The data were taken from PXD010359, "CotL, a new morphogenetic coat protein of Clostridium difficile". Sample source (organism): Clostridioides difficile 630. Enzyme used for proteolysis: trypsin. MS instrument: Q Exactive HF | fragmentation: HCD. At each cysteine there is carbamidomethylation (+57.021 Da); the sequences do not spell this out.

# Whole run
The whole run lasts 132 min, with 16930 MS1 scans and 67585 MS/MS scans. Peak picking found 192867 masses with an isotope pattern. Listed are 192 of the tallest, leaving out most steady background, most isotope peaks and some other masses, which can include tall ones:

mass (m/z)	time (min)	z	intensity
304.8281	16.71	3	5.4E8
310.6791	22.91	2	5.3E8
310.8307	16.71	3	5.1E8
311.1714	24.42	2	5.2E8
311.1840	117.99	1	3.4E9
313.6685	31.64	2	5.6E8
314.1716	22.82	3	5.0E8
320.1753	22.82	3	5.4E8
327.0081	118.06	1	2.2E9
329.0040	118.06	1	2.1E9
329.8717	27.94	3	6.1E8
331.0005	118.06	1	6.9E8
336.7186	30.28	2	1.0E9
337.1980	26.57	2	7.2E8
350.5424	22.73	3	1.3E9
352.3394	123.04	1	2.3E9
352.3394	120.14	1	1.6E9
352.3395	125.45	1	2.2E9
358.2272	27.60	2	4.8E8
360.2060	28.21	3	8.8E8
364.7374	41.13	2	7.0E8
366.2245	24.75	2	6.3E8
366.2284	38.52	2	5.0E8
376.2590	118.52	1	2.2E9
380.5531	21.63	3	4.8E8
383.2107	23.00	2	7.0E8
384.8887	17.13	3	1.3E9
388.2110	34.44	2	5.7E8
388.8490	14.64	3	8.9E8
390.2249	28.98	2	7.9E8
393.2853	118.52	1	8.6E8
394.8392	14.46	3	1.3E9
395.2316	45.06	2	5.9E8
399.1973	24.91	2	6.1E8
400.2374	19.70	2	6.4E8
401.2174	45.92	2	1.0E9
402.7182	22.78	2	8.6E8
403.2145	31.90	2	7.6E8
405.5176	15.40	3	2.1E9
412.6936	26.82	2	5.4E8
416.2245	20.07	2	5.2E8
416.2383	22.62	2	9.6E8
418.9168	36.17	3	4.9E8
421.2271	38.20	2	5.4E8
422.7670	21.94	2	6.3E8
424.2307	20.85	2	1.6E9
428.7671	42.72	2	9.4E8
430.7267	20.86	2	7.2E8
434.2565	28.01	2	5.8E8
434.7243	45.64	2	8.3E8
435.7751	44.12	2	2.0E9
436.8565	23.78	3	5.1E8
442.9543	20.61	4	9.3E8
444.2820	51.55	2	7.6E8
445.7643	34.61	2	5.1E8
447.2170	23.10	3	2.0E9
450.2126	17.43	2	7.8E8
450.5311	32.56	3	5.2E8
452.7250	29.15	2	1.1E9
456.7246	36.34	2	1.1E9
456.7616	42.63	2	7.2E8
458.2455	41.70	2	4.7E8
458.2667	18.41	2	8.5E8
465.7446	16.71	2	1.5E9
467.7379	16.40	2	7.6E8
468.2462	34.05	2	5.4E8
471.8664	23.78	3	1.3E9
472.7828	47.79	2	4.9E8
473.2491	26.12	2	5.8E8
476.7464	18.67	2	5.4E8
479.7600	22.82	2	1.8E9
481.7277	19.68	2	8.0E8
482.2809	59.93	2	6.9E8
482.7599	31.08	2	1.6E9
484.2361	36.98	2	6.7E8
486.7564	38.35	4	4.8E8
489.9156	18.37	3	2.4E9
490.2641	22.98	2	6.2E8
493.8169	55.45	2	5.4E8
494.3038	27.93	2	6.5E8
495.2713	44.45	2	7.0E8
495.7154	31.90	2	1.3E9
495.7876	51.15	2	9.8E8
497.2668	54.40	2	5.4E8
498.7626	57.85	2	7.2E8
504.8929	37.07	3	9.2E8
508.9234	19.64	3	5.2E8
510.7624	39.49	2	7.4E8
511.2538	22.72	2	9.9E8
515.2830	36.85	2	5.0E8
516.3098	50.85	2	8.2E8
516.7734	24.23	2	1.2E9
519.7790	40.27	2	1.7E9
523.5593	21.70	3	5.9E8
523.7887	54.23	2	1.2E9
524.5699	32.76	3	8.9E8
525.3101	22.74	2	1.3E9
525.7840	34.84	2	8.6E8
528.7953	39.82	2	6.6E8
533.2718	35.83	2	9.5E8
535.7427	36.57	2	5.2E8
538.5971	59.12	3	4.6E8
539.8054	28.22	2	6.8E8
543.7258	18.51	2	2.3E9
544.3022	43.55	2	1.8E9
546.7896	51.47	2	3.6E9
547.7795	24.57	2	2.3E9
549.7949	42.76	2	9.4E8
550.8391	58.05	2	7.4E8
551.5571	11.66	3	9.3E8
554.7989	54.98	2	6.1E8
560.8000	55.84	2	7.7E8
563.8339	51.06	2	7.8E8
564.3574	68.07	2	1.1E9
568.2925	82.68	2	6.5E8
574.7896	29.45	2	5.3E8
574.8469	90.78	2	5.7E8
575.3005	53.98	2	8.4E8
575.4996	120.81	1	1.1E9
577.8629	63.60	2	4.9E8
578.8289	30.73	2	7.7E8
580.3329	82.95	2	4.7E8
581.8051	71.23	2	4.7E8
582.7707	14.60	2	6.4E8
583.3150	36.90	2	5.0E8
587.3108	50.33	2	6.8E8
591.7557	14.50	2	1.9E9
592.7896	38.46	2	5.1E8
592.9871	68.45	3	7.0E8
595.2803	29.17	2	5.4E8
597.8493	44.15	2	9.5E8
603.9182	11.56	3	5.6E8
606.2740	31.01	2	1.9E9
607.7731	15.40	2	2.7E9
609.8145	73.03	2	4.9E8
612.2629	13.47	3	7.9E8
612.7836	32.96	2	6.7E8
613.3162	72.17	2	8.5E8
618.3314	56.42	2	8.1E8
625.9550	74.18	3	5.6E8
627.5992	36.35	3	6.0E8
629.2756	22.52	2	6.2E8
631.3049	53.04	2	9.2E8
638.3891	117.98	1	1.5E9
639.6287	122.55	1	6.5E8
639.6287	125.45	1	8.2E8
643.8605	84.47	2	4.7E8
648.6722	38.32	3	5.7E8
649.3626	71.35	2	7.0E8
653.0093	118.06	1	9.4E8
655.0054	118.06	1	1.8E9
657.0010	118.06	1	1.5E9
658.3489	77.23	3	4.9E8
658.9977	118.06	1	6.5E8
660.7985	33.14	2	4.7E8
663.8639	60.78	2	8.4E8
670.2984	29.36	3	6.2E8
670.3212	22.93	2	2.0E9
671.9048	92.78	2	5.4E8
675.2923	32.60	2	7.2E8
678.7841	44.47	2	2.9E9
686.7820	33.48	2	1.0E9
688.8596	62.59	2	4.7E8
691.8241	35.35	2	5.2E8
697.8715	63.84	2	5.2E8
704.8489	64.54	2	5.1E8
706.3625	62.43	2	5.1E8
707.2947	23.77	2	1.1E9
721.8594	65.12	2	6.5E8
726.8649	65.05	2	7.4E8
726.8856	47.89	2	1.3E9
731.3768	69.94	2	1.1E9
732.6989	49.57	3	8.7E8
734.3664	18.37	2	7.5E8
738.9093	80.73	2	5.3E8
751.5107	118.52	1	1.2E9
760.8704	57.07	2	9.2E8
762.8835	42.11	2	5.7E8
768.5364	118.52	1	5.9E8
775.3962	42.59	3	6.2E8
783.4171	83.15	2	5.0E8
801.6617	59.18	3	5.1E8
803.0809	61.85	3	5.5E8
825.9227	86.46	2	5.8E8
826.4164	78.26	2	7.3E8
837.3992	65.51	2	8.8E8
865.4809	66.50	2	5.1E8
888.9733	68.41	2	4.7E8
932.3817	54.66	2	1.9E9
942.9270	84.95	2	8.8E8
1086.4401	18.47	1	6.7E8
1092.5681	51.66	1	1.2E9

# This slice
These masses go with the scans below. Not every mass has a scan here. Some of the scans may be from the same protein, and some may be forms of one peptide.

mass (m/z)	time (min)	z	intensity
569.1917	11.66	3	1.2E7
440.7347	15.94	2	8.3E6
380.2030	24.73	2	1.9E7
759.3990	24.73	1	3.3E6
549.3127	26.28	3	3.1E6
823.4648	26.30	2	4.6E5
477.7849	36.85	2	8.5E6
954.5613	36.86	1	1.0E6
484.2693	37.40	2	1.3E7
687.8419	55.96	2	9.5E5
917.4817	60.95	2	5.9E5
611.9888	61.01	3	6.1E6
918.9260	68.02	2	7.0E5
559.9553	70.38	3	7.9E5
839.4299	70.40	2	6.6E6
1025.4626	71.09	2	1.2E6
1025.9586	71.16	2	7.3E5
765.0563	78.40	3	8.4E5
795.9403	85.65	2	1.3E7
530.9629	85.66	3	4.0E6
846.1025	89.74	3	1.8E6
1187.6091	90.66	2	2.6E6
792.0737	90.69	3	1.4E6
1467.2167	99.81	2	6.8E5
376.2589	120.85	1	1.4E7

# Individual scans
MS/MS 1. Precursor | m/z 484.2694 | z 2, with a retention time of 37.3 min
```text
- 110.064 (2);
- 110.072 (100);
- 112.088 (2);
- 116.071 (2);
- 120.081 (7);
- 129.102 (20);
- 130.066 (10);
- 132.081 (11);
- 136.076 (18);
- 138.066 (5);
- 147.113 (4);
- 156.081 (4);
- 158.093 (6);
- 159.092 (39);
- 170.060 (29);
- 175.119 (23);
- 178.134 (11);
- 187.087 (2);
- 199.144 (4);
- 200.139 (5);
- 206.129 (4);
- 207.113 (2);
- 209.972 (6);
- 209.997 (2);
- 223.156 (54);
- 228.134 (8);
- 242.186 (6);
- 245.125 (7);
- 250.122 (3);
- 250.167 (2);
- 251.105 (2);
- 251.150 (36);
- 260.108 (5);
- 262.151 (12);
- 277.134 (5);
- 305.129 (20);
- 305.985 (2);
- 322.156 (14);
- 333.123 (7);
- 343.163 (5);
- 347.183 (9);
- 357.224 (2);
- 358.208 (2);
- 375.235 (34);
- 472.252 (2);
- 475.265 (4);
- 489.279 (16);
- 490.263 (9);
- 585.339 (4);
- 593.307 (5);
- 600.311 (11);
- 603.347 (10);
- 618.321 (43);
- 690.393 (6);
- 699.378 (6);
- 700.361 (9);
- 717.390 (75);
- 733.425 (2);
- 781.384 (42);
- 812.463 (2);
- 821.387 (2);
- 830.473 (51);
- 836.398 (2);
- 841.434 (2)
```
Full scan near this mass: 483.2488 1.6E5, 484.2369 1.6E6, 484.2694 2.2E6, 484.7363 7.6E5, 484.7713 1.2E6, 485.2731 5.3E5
Annotated peaks:
- y1+ +R, 175.119
- y2+ +S, 262.151
- y3+ +L, 375.235
- y4+ +D, 490.263
- y5+ +I, 603.347
- y6+ +N, 717.390
- y7+ +L, 830.473
- b2+ +HL, 251.150
- b5+ +NID, 593.307
- y1-NH3+, 158.093
- y2-NH3+, 245.125
- y3-H2O+, 357.224
- y3-NH3+, 358.208
- y4-H2O+, 472.252
- y5-H2O+, 585.339
- y6-H2O+, 699.378
- y6-NH3+, 700.361
- y7-H2O+, 812.463
- b3-H2O+, 347.183
- a2+, 223.156
- prec-H2O++, 475.265
- internal LN-CO, 200.139
- internal LN, 228.134
- internal NID, 343.163
- imm. H, 110.072
- imm. R-NH3, 112.088
ID: HLNIDLSR
ID confidence: 99%
Source protein: Chaperone protein DnaK (dnaK, Q182E8)

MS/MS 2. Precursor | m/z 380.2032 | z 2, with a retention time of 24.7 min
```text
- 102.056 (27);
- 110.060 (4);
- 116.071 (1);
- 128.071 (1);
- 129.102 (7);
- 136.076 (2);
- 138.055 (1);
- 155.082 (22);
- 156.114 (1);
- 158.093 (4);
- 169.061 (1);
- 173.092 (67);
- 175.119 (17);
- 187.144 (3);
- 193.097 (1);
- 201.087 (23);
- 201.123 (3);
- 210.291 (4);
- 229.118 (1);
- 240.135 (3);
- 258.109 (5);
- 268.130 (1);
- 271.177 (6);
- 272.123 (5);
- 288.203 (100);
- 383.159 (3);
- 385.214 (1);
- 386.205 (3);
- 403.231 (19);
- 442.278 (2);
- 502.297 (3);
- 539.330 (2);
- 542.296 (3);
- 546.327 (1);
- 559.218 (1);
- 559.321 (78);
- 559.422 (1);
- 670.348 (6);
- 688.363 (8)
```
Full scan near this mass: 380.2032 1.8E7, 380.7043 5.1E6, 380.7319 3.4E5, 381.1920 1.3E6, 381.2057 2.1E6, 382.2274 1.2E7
Annotated peaks:
- y1+ +R, 175.119
- y2+ +L, 288.203
- y3+ +D, 403.231
- y4+ +V, 502.297
- y5+ +G, 559.321
- y6+ +E, 688.363
- b2+ +AE, 201.087
- b3+ +G, 258.109
- y1-NH3+, 158.093
- y2-NH3+, 271.177
- y3-NH3+, 386.205
- y5-NH3+, 542.296
- y6-H2O+, 670.348
- a2+, 173.092
- internal DL-CO, 201.123
- internal DL, 229.118
- internal GVD, 272.123
- imm. E, 102.056
ID: AEGVDLR
ID confidence: 99%
Source protein: Chaperone protein DnaK (dnaK, Q182E8)

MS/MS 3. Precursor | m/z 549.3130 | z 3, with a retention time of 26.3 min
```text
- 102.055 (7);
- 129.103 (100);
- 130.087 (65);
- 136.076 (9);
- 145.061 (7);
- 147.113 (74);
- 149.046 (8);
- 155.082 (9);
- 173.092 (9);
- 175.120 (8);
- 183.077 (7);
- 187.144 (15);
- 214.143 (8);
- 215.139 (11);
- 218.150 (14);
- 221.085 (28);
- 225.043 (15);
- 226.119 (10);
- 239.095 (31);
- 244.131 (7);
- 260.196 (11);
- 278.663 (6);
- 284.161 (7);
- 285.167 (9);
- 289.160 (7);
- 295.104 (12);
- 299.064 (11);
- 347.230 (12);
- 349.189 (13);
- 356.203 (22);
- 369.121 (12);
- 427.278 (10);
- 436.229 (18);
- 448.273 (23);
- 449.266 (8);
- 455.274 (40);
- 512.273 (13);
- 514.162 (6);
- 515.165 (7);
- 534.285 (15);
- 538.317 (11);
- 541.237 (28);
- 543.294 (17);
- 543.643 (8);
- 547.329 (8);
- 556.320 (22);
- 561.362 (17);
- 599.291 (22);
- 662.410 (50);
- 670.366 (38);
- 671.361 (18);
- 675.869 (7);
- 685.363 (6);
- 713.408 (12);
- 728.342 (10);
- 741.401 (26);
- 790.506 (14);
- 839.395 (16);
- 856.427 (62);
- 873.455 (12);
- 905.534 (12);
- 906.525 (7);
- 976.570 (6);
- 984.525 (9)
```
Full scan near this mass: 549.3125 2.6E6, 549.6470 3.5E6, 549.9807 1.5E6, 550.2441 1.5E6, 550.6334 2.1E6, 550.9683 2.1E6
Annotated peaks:
- y1+ +K, 147.113
- y2+ +I, 260.196
- y3+ +S, 347.230
- y4+ +T, 448.273
- y5+ +I, 561.362
- y6+ +T, 662.410
- y7+ +K, 790.506
- y8+ +D, 905.534
- y9+ +A, 976.570
- b2+ +RQ, 285.167
- b3+ +A, 356.203
- b4+ +V, 455.274
- b5+ +T, 556.320
- b5++, 278.663
- b6+ +N, 670.366
- b7+ +A, 741.401
- b8+ +D, 856.427
- b9+ +K, 984.525
- b10++ +T, 543.294
- y1-H2O+, 129.103
- y1-NH3+, 130.087
- b8-NH3+, 839.395
- b10-H2O++, 534.285
- b13-NH3++, 685.363
- a4+, 427.278
- a7+, 713.408
- prec-NH3+++, 543.643
- internal TI-CO, 187.144
- internal TI, 215.139
- internal DK, 244.131
ID: RQAVTNADKTITSIK
ID confidence: 99%
Source protein: Chaperone protein DnaK (dnaK, Q182E8)

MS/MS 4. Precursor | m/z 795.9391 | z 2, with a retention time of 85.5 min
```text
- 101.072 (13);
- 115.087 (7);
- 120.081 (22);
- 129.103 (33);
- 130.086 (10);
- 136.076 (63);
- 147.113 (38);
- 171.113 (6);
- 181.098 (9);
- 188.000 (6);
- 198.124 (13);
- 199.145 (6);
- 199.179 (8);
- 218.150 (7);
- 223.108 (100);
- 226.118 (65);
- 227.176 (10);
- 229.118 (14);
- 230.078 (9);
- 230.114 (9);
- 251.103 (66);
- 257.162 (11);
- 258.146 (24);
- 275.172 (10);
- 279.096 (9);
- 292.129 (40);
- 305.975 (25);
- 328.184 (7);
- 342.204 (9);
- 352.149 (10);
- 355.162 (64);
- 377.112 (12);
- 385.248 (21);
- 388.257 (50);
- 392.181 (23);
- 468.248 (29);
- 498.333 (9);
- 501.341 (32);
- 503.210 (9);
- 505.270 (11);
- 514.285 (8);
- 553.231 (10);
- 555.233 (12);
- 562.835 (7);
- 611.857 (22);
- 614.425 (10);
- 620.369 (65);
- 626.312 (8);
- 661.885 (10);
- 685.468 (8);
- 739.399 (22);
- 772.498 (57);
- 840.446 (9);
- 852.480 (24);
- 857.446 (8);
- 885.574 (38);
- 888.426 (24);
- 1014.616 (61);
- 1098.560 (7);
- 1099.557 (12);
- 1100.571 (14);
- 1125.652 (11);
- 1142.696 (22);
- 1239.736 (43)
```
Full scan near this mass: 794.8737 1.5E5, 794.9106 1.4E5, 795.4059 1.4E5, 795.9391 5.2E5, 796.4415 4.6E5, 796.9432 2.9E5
Annotated peaks:
- y1+ +K, 147.113
- y2+ +Q, 275.172
- y3+ +L, 388.257
- y4+ +I, 501.341
- y5+ +I, 614.425
- y6+ +A, 685.468
- y7+ +S, 772.498
- y8+ +I, 885.574
- y9+ +E, 1014.616
- y10+ +Q, 1142.696
- y11+ +P, 1239.736
- y11++, 620.369
- b2+ +SY, 251.103
- b3+ +T, 352.149
- y1-H2O+, 129.103
- y1-NH3+, 130.086
- y2-H2O+, 257.162
- y2-NH3+, 258.146
- y10-NH3+, 1125.652
- y10-H2O++, 562.835
- y11-NH3++, 611.857
- y12-H2O++, 661.885
- b8-H2O+, 888.426
- a2+, 223.108
- internal PQ-CO, 198.124
- internal II-CO, 199.179
- internal PQ, 226.118
- internal II, 227.176
- internal PQE, 355.162
- internal ISAI, 385.248
- internal PQEI, 468.248
- internal PQEISA, 626.312
- imm. Q, 101.072
- imm. Y, 136.076
ID: SYTPQEISAIILQK
ID confidence: 99%
Source protein: Chaperone protein DnaK (dnaK, Q182E8)

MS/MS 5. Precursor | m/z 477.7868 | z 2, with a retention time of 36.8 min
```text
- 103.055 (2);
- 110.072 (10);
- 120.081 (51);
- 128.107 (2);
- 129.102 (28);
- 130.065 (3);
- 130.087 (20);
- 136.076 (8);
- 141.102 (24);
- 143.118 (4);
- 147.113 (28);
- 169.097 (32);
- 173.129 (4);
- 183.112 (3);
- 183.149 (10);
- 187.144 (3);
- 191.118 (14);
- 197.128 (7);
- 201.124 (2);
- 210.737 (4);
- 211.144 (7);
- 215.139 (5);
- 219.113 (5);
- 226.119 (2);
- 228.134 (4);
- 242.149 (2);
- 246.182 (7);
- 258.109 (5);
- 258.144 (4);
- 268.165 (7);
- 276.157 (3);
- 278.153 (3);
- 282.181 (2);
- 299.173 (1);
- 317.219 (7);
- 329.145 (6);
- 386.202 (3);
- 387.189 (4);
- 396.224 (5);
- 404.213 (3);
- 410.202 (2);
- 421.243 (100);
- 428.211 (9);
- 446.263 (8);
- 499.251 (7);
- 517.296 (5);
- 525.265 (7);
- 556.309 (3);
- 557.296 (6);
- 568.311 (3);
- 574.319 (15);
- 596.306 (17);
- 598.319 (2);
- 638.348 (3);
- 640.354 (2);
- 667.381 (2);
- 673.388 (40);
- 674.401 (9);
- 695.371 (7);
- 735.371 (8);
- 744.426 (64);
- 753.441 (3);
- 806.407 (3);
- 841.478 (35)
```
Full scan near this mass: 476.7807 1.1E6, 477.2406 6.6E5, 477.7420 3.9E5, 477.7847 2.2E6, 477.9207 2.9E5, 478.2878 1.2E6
Annotated peaks:
- y1+ +K, 147.113
- y2+ +V, 246.182
- y3+ +A, 317.219
- y4+ +E, 446.263
- y5+ +Q, 574.319
- y6+ +V, 673.388
- y7+ +A, 744.426
- y8+ +P, 841.478
- y8++, 421.243
- b2+ +IP, 211.144
- b3+ +A, 282.181
- b6+ +VQE, 638.348
- y1-H2O+, 129.102
- y1-NH3+, 130.087
- y5-H2O+, 556.309
- y5-NH3+, 557.296
- a2+, 183.149
- internal PA-CO, 141.102
- internal PA, 169.097
- internal VQ, 228.134
- internal QE, 258.109
- internal PAV, 268.165
- internal AVQ, 299.173
- internal QEA, 329.145
- internal PAVQ, 396.224
- internal AVQE, 428.211
- internal PAVQE, 525.265
- internal PAVQEA, 596.306
ID: IPAVQEAVK
ID confidence: 99%
Source protein: Chaperone protein DnaK (dnaK, Q182E8)

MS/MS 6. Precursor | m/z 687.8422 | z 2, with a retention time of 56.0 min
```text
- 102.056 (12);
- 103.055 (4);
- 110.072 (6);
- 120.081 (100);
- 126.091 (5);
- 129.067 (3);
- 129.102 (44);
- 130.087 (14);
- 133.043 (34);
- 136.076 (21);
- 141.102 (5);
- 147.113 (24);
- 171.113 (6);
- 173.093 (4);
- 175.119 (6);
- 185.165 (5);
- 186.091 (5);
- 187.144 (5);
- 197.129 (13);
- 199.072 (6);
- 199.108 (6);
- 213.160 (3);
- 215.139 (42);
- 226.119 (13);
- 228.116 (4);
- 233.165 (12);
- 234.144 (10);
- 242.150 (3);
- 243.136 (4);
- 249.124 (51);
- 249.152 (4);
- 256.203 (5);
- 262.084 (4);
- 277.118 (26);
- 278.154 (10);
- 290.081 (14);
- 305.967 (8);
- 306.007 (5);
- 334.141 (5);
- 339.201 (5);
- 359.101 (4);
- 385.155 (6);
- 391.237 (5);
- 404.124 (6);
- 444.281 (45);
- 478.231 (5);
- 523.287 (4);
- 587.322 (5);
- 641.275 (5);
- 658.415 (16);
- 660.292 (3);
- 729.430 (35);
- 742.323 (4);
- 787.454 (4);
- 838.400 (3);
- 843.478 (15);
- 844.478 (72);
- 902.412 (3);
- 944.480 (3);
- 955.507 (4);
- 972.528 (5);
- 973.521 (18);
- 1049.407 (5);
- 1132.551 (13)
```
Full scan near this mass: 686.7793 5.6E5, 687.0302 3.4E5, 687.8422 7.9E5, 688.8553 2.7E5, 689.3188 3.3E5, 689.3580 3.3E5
Annotated peaks:
- y1+ +K, 147.113
- y2+ +M, 278.154
- y3+ +L, 391.237
- y6+ +PQI, 729.430
- y7+ +N, 843.478
- y8+ +E, 972.528
- y9+ +C, 1132.551
- b2+ +EI, 243.136
- y1-H2O+, 129.102
- y1-NH3+, 130.087
- y8-NH3+, 955.507
- b3-H2O+, 385.155
- a1+, 102.056
- a2+, 215.139
- internal PQI, 339.201
- internal CEN, 404.124
- imm. C(cam), 133.043
ID: EICENPQILMK
ID confidence: 95%
Source protein: MrfA-like Zn-binding domain-containing protein (CD630_31500, Q184Z0)

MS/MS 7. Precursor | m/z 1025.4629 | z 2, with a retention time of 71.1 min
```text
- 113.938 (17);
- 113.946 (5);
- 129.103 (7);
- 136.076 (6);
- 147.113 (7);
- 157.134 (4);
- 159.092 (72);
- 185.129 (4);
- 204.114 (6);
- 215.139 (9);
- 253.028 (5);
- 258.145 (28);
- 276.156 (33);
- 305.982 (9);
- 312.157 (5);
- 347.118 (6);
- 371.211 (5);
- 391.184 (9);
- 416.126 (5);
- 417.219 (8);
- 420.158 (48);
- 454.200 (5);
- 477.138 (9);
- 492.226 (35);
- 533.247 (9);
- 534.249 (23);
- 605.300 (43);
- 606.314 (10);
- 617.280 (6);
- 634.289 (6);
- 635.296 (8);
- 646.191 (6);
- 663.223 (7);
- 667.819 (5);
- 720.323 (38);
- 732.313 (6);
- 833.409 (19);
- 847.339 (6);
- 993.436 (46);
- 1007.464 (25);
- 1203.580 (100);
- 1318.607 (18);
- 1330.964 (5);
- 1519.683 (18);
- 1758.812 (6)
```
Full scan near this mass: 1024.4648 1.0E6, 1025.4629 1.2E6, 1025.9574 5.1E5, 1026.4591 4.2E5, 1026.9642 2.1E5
Annotated peaks:
- y4+, 417.219
- y6+ +ST, 605.300
- y7+ +D, 720.323
- y8+ +I, 833.409
- y9+ +C, 993.436
- y11+ +PI, 1203.580
- y12+ +D, 1318.607
- y14+ +SN, 1519.683
- b2+ +AL, 185.129
- b3+ +W, 371.211
- b6+ +CSN, 732.313
- b7+ +D, 847.339
- a2+, 157.134
- internal WC, 347.118
- internal CSND, 477.138
- imm. W, 159.092
ID: ALWCSNDPICIDSTGQGR
ID confidence: 99%
Source protein: MrfA-like Zn-binding domain-containing protein (CD630_31500, Q184Z0)

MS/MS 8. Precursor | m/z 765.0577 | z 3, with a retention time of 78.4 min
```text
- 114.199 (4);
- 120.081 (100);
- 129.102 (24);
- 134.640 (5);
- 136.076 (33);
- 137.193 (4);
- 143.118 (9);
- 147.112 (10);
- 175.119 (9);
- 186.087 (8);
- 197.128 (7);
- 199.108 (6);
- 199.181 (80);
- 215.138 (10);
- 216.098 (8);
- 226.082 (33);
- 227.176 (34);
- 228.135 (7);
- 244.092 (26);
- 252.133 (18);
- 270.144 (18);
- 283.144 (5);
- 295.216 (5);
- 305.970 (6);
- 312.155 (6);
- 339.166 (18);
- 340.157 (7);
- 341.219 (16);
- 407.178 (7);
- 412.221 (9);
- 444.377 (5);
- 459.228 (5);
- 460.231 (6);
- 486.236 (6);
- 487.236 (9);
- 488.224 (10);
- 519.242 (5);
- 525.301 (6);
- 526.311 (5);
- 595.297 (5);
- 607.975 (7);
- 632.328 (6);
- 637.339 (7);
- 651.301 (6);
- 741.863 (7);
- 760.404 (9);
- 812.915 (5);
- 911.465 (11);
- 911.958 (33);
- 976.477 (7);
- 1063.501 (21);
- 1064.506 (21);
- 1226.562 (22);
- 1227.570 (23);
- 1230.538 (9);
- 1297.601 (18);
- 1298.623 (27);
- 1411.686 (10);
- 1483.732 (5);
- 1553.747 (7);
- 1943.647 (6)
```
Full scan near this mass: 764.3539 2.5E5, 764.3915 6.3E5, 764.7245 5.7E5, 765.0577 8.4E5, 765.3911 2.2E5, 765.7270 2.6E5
Annotated peaks:
- y1+ +K, 147.112
- y4+ +DQE, 519.242
- y5+ +L, 632.328
- y9+, 1063.501
- y10+ +Y, 1226.562
- y11+ +A, 1297.601
- y17++, 911.465
- b2+ +II, 227.176
- b3+ +N, 341.219
- y1-H2O+, 129.102
- b20-NH3++, 1064.506
- a2+, 199.181
- internal PTA-H2O, 252.133
- internal PTA, 270.144
- internal PTAAA, 412.221
- internal PTAAAL, 525.301
- imm. Y, 136.076
- y17++ isotope, 911.958
- y10+ isotope, 1227.570
ID: IINEPTAAALAYGMDKLDQEK at M+2
ID confidence: 90%
Source protein: Chaperone protein DnaK (dnaK, Q182E8)

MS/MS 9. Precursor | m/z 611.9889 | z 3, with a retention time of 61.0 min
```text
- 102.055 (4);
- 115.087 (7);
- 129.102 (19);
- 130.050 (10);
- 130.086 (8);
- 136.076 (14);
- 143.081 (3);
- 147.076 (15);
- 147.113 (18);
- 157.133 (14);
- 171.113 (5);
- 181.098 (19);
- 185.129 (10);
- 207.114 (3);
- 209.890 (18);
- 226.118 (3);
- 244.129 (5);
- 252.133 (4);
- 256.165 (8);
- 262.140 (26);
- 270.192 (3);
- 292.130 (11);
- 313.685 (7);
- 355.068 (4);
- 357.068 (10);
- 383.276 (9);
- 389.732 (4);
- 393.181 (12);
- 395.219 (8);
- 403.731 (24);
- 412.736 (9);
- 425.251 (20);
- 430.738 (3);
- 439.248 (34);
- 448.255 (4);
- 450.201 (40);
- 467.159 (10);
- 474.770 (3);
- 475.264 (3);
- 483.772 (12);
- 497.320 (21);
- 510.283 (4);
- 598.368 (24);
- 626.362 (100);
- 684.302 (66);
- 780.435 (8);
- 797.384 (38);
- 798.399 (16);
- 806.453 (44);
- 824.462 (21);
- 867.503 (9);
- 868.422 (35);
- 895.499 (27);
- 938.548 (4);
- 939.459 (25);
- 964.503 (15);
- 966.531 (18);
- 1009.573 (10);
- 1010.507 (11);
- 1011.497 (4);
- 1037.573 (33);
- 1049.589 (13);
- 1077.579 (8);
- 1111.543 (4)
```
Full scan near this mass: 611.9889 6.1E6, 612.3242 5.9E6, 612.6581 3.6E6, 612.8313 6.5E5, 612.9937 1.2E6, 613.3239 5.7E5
Annotated peaks:
- y1+ +K, 147.113
- y2+ +D, 262.140
- y3+ +M, 393.181
- y4+ +G, 450.201
- y6+ +AY, 684.302
- y7+ +L, 797.384
- y8+ +A, 868.422
- y9+ +A, 939.459
- y11+ +TA, 1111.543
- b2+ +RI, 270.192
- b3+ +I, 383.276
- b4+ +N, 497.320
- b5+ +E, 626.362
- b5++, 313.685
- b7+ +PT, 824.462
- b7++, 412.736
- b8+ +A, 895.499
- b8++, 448.255
- b9+ +A, 966.531
- b9++, 483.772
- b10+ +A, 1037.573
- y1-H2O+, 129.102
- y1-NH3+, 130.086
- y2-H2O+, 244.129
- b7-H2O+, 806.453
- b7-H2O++, 403.731
- b8-H2O++, 439.248
- b9-H2O++, 474.770
- b10-H2O++, 510.283
- a5+, 598.368
- a8+, 867.503
- a10+, 1009.573
- internal AA-CO, 115.087
- internal AA, 143.081
- internal AL-CO, 157.133
- internal AL, 185.129
- internal AAL, 256.165
- internal AYG, 292.130
- internal YGMD, 467.159
- imm. E, 102.055
- imm. Y, 136.076
ID: RIINEPTAAALAYGMDK
ID confidence: 99%
Source protein: Chaperone protein DnaK (dnaK, Q182E8)

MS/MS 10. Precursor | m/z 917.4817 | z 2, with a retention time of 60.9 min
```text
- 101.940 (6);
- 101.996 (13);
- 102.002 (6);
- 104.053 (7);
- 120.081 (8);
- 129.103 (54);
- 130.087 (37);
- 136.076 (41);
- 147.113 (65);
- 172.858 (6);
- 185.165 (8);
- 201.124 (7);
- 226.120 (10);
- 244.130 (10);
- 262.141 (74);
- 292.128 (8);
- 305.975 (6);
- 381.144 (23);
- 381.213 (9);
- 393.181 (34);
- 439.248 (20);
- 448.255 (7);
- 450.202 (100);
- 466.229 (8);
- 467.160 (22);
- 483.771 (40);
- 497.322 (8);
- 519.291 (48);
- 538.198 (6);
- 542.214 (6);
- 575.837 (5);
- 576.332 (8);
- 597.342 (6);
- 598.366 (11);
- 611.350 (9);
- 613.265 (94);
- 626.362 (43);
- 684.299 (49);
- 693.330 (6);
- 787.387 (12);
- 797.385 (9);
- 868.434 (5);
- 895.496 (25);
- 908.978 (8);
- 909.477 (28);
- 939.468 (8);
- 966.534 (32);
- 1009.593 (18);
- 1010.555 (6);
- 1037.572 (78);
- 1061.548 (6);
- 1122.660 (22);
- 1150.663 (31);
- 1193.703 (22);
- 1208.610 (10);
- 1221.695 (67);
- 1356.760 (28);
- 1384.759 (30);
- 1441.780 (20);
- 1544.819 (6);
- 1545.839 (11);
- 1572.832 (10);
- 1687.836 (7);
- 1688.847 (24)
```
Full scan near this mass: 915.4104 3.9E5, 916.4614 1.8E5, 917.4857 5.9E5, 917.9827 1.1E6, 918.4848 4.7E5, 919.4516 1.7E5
Same neutral mass as scan 9, at another charge and at about the same time. Recurring here: that scan's y1+, y2+, y3+, y4+, y6+, y7+, y8+ and y9+.
Annotated peaks:
- y1+ +K, 147.113
- y2+ +D, 262.141
- y3+ +M, 393.181
- y4+ +G, 450.202
- y5+ +Y, 613.265
- y6+ +A, 684.299
- y7+ +L, 797.385
- y8+ +A, 868.434
- y9+ +A, 939.468
- y12+ +PTA, 1208.610
- b4+, 497.322
- b5+ +E, 626.362
- b8+ +PTA, 895.496
- b8++, 448.255
- b9+ +A, 966.534
- b9++, 483.771
- b10+ +A, 1037.572
- b10++, 519.291
- b11+ +L, 1150.663
- b11++, 575.837
- b12+ +A, 1221.695
- b12++, 611.350
- b13+ +Y, 1384.759
- b14+ +G, 1441.780
- b15+ +M, 1572.832
- b16+ +D, 1687.836
- y1-H2O+, 129.103
- y1-NH3+, 130.087
- y2-H2O+, 244.130
- b8-H2O++, 439.248
- a5+, 598.366
- a11+, 1122.660
- a12+, 1193.703
- a13+, 1356.760
- a15+, 1544.819
- prec-NH3++, 908.978
- internal AYG, 292.128
- internal YGMD, 467.160
- imm. M, 104.053
- imm. Y, 136.076
ID: RIINEPTAAALAYGMDK
ID confidence: 99%
Source protein: Chaperone protein DnaK (dnaK, Q182E8)

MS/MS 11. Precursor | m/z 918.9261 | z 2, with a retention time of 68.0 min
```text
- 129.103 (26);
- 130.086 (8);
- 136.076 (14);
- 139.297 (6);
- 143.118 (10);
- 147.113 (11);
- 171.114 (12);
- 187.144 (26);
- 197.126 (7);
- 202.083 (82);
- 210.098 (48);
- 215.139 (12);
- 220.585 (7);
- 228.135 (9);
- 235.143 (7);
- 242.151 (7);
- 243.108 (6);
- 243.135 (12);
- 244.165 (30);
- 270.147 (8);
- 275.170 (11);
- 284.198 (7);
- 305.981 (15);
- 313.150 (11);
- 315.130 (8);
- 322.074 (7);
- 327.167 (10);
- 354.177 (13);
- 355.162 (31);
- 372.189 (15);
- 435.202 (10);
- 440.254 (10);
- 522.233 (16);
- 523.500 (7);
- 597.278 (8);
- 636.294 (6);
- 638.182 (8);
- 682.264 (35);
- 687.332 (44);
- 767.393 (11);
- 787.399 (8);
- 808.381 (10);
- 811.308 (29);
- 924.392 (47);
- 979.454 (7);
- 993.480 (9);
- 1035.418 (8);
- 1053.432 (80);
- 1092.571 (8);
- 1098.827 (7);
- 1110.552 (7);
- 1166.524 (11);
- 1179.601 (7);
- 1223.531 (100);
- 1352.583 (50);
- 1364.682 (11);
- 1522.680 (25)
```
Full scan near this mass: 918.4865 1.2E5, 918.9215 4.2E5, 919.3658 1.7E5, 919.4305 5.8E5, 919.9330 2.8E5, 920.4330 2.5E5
Annotated peaks:
- y1+ +K, 147.113
- y3+ +GA, 275.170
- y4+ +C, 435.202
- y5+ +S, 522.233
- y6+ +C, 682.264
- y7+ +E, 811.308
- y8+ +L, 924.392
- y9+ +E, 1053.432
- y10+ +I, 1166.524
- y11+ +G, 1223.531
- y12+ +E, 1352.583
- y14+ +GL, 1522.680
- b2+ +SN, 202.083
- b4+ +LG, 372.189
- y1-H2O+, 129.103
- y1-NH3+, 130.086
- y9-H2O+, 1035.418
- b4-H2O+, 354.177
- b4-NH3+, 355.162
- b6-NH3+, 597.278
- b8-NH3+, 767.393
- internal LG-CO, 143.118
- internal LG, 171.114
- internal LE-CO, 215.139
- internal NL, 228.135
- internal LE, 243.135
- internal LGL, 284.198
ID: SNLGLEGIELECSCGAK
ID confidence: 99%
Source protein: MrfA-like Zn-binding domain-containing protein (CD630_31500, Q184Z0)

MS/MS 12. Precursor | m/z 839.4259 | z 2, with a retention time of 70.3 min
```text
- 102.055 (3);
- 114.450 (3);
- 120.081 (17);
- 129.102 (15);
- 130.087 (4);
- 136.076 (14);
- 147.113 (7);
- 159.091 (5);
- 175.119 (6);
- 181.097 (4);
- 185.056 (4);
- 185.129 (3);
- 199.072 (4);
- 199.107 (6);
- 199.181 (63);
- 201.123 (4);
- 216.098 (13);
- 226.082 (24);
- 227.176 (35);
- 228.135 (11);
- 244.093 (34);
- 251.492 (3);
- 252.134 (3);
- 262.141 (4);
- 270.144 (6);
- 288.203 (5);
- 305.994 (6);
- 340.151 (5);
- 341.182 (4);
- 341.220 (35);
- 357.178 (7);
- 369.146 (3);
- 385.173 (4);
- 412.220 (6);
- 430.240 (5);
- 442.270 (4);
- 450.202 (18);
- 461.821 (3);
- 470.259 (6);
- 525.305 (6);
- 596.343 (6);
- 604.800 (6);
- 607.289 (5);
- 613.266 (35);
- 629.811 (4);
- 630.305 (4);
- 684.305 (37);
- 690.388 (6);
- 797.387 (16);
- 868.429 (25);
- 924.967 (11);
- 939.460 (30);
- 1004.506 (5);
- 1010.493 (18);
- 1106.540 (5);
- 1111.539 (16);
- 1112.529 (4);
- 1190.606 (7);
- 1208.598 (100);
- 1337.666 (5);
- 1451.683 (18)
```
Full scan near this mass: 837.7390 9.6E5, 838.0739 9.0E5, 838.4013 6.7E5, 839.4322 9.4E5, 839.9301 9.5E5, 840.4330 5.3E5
Relative to scan 9, the neutral mass is about 156.11 Da lighter. Shared peaks include that scan's y1+, y2+, y4+, y6+, y7+, y8+, y9+ and y11+. Moved by the same mass: scan 9's b3+ to 227.176 (b2+ here), b4+ to 341.220 (b3+ here), b5+ to 470.259 (b4+ here).
Annotated peaks:
- y1+ +K, 147.113
- y2+ +D, 262.141
- y4+ +GM, 450.202
- y5+ +Y, 613.266
- y6+ +A, 684.305
- y7+ +L, 797.387
- y8+ +A, 868.429
- y9+ +A, 939.460
- y10+ +A, 1010.493
- y11+ +T, 1111.539
- y12+ +P, 1208.598
- y12++, 604.800
- y13+ +E, 1337.666
- y14+ +N, 1451.683
- b2+ +II, 227.176
- b3+ +N, 341.220
- b4+ +E, 470.259
- y1-H2O+, 129.102
- y1-NH3+, 130.087
- y12-H2O+, 1190.606
- a2+, 199.181
- a4+, 442.270
- internal PT-H2O, 181.097
- internal AL, 185.129
- internal PT, 199.107
- internal NE-CO, 216.098
- internal NE-H2O, 226.082
- internal IN, 228.135
- internal NE, 244.093
- internal PTA-H2O, 252.134
- internal PTA, 270.144
- internal PTAA, 341.182
- internal INE, 357.178
- internal PTAAA, 412.220
- internal PTAAAL, 525.305
- imm. E, 102.055
- imm. Y, 136.076
ID: IINEPTAAALAYGMDK
ID confidence: 99%
Source protein: Chaperone protein DnaK (dnaK, Q182E8)

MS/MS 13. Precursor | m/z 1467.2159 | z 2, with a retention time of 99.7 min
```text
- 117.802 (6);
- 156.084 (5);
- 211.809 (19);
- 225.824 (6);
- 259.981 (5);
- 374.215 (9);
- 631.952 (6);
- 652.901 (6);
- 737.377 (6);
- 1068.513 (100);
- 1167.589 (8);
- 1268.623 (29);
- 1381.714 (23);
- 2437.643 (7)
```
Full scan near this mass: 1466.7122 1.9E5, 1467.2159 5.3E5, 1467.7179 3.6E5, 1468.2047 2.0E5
Annotated peaks:
- y3+ +AQR, 374.215
- y9+, 1068.513
- y10+ +V, 1167.589
- y11+ +T, 1268.623
- y12+ +I, 1381.714
ID: SDAESYLGQTVTEAVITVPAYFTDAQR at M+1
ID confidence: 60%
Lower-ranked matches: something unlisted (prob. 40%)
Source protein: Chaperone protein DnaK (dnaK, Q182E8), if the peptide is right

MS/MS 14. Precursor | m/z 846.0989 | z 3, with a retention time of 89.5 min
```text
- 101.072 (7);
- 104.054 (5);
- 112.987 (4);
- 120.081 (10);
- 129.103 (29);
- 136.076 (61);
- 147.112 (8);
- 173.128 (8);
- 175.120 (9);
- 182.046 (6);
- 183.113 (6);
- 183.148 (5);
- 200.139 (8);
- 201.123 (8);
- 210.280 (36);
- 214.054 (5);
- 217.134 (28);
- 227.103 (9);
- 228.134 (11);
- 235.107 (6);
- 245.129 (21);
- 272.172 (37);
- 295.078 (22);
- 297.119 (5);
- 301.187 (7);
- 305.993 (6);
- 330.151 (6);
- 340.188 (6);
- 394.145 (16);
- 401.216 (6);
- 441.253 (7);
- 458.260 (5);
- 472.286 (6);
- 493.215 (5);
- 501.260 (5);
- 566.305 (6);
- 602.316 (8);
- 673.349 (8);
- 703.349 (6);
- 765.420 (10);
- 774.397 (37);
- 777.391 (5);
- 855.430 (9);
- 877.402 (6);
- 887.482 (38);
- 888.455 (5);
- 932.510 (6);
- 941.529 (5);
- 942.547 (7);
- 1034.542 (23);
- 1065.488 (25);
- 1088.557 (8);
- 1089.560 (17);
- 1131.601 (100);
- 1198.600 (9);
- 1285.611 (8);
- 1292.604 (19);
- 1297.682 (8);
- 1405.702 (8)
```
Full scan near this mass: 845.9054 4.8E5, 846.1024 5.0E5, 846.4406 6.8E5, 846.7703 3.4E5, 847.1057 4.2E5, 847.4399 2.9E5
Annotated peaks:
- y1+ +K, 147.112
- y3+ +GP, 301.187
- y5+ +AE, 501.260
- y6+ +T, 602.316
- y7+ +A, 673.349
- y8+ +T, 774.397
- y9+ +I, 887.482
- y10+ +F, 1034.542
- y11+ +P, 1131.601
- y11++, 566.305
- b4+, 458.260
- b7+ +STM, 777.391
- b10+ +SSN, 1065.488
- b12+ +IN, 1292.604
- b13+ +L, 1405.702
- b13++, 703.349
- y1-H2O+, 129.103
- imm. M, 104.054
- imm. F, 120.081
ID: KELSSTMSSNINLPFITATAEGPK
ID confidence: 90%
Source protein: Chaperone protein DnaK (dnaK, Q182E8)

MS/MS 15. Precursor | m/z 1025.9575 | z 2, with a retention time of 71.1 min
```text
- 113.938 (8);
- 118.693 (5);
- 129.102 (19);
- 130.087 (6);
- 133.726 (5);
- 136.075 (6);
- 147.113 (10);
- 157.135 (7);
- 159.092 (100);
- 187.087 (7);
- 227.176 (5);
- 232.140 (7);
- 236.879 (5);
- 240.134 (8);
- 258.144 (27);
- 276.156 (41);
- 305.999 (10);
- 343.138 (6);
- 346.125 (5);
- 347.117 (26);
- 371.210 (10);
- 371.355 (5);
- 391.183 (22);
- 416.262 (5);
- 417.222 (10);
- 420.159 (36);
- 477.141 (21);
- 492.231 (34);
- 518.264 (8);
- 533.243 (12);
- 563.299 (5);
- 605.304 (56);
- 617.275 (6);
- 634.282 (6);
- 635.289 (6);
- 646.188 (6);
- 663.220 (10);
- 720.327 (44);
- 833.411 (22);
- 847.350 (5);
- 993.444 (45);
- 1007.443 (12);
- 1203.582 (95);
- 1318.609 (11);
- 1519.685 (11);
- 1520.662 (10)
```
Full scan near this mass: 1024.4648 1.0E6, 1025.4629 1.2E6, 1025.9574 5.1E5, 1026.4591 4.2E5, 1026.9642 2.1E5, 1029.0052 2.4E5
Annotated peaks:
- y2+ +GR, 232.140
- y4+ +GQ, 417.222
- y5+ +T, 518.264
- y6+ +S, 605.304
- y7+ +D, 720.327
- y8+ +I, 833.411
- y9+ +C, 993.444
- y11+ +PI, 1203.582
- y12+ +D, 1318.609
- y14+ +SN, 1519.685
- b3+ +ALW, 371.210
- b7+, 847.350
- a2+, 157.135
- internal WC, 347.117
- internal CSND, 477.141
- imm. W, 159.092
ID: ALWCSNDPICIDSTGQGR at M+1
ID confidence: 98%
Source protein: MrfA-like Zn-binding domain-containing protein (CD630_31500, Q184Z0)

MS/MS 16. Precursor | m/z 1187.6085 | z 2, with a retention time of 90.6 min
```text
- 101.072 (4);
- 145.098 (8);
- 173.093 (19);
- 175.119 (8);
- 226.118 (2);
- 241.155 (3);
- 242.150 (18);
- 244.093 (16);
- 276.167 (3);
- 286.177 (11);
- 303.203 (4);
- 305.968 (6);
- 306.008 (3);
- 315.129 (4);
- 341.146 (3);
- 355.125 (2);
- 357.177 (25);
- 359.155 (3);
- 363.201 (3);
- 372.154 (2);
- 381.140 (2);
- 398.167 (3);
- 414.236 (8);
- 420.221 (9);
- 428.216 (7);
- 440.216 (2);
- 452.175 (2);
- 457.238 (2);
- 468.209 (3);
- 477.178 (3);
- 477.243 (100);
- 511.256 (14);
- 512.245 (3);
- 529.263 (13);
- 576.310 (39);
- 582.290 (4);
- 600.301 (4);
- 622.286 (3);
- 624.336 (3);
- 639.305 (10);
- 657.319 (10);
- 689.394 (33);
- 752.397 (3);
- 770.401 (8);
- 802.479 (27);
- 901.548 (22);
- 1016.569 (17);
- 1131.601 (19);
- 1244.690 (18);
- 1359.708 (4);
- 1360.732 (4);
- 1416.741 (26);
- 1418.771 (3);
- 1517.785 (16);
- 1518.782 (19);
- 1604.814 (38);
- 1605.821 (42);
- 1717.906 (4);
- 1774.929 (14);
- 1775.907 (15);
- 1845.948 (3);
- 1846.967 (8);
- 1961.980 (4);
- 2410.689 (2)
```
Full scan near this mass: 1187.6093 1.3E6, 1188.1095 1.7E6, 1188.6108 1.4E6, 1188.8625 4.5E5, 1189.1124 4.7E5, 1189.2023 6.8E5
Annotated peaks:
- y1+ +R, 175.119
- y2+ +T, 276.167
- y3+ +S, 363.201
- y4+ +G, 420.221
- y5+ +G, 477.243
- y6+ +V, 576.310
- y7+ +L, 689.394
- y8+ +L, 802.479
- y9+ +V, 901.548
- y10+ +D, 1016.569
- y11+ +D, 1131.601
- y12+ +I, 1244.690
- y13+ +D, 1359.708
- y14+ +G, 1416.741
- y15+ +T, 1517.785
- y16+ +S, 1604.814
- y17+ +L, 1717.906
- y18+ +G, 1774.929
- y19+ +A, 1845.948
- b2+ +TA, 173.093
- b3+ +L, 286.177
- b4+ +Q, 414.236
- b5+ +D, 529.263
- b6+ +A, 600.301
- b7+ +G, 657.319
- b8+ +L, 770.401
- b5-H2O+, 511.256
- b6-H2O+, 582.290
- b7-H2O+, 639.305
- b8-H2O+, 752.397
- a2+, 145.098
- internal LQ, 242.150
- internal QD, 244.093
- internal QDA, 315.129
- internal LQD, 357.177
- internal QDAG, 372.154
- internal ALQD, 428.216
- imm. Q, 101.072
- y15+ isotope, 1518.782
- y16+ isotope, 1605.821
ID: TALQDAGLSTGDIDDVLLVGGSTR
ID confidence: 99%
Source protein: Chaperone protein DnaK (dnaK, Q182E8)

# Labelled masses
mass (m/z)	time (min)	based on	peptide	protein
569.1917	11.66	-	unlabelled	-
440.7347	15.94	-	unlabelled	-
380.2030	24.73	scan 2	AEGVDLR	dnaK
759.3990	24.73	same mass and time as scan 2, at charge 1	AEGVDLR	dnaK
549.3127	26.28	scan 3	RQAVTNADKTITSIK	dnaK
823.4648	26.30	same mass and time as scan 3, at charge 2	RQAVTNADKTITSIK	dnaK
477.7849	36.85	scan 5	IPAVQEAVK	dnaK
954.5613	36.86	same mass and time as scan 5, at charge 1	IPAVQEAVK	dnaK
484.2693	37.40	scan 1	HLNIDLSR	dnaK
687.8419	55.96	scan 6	EICENPQILMK	MrfA-like Zn-binding domain-containing protein (Q184Z0)
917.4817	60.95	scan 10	RIINEPTAAALAYGMDK	dnaK
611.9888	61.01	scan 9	RIINEPTAAALAYGMDK	dnaK
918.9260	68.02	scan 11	SNLGLEGIELECSCGAK	MrfA-like Zn-binding domain-containing protein (Q184Z0)
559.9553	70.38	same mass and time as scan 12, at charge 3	IINEPTAAALAYGMDK	dnaK
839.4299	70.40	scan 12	IINEPTAAALAYGMDK	dnaK
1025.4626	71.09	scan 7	ALWCSNDPICIDSTGQGR	MrfA-like Zn-binding domain-containing protein (Q184Z0)
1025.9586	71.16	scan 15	ALWCSNDPICIDSTGQGR at M+1	MrfA-like Zn-binding domain-containing protein (Q184Z0)
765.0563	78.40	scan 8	IINEPTAAALAYGMDKLDQEK at M+2	dnaK
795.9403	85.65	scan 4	SYTPQEISAIILQK	dnaK
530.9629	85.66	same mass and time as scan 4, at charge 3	SYTPQEISAIILQK	dnaK
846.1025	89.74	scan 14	KELSSTMSSNINLPFITATAEGPK	dnaK
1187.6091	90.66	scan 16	TALQDAGLSTGDIDDVLLVGGSTR	dnaK
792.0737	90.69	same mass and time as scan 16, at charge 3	TALQDAGLSTGDIDDVLLVGGSTR	dnaK
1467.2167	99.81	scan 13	SDAESYLGQTVTEAVITVPAYFTDAQR at M+1 (uncertain)	dnaK, if the peptide is right
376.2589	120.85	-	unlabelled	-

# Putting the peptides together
- Scans 1, 2, 3, 4, 5, 8, 9, 10, 12, 14 and 16: 10 peptides of Chaperone protein DnaK (dnaK, Q182E8). These scans cover residues 56-70, 85-98, 143-164, 219-225, 243-274 and 294-326 of its 615 residues. Scan 13 may belong here too.
- Scans 6, 7, 11 and 15: 3 peptides of MrfA-like Zn-binding domain-containing protein (CD630_31500, Q184Z0). These scans cover residues 160-170, 174-190 and 571-588 of its 637 residues.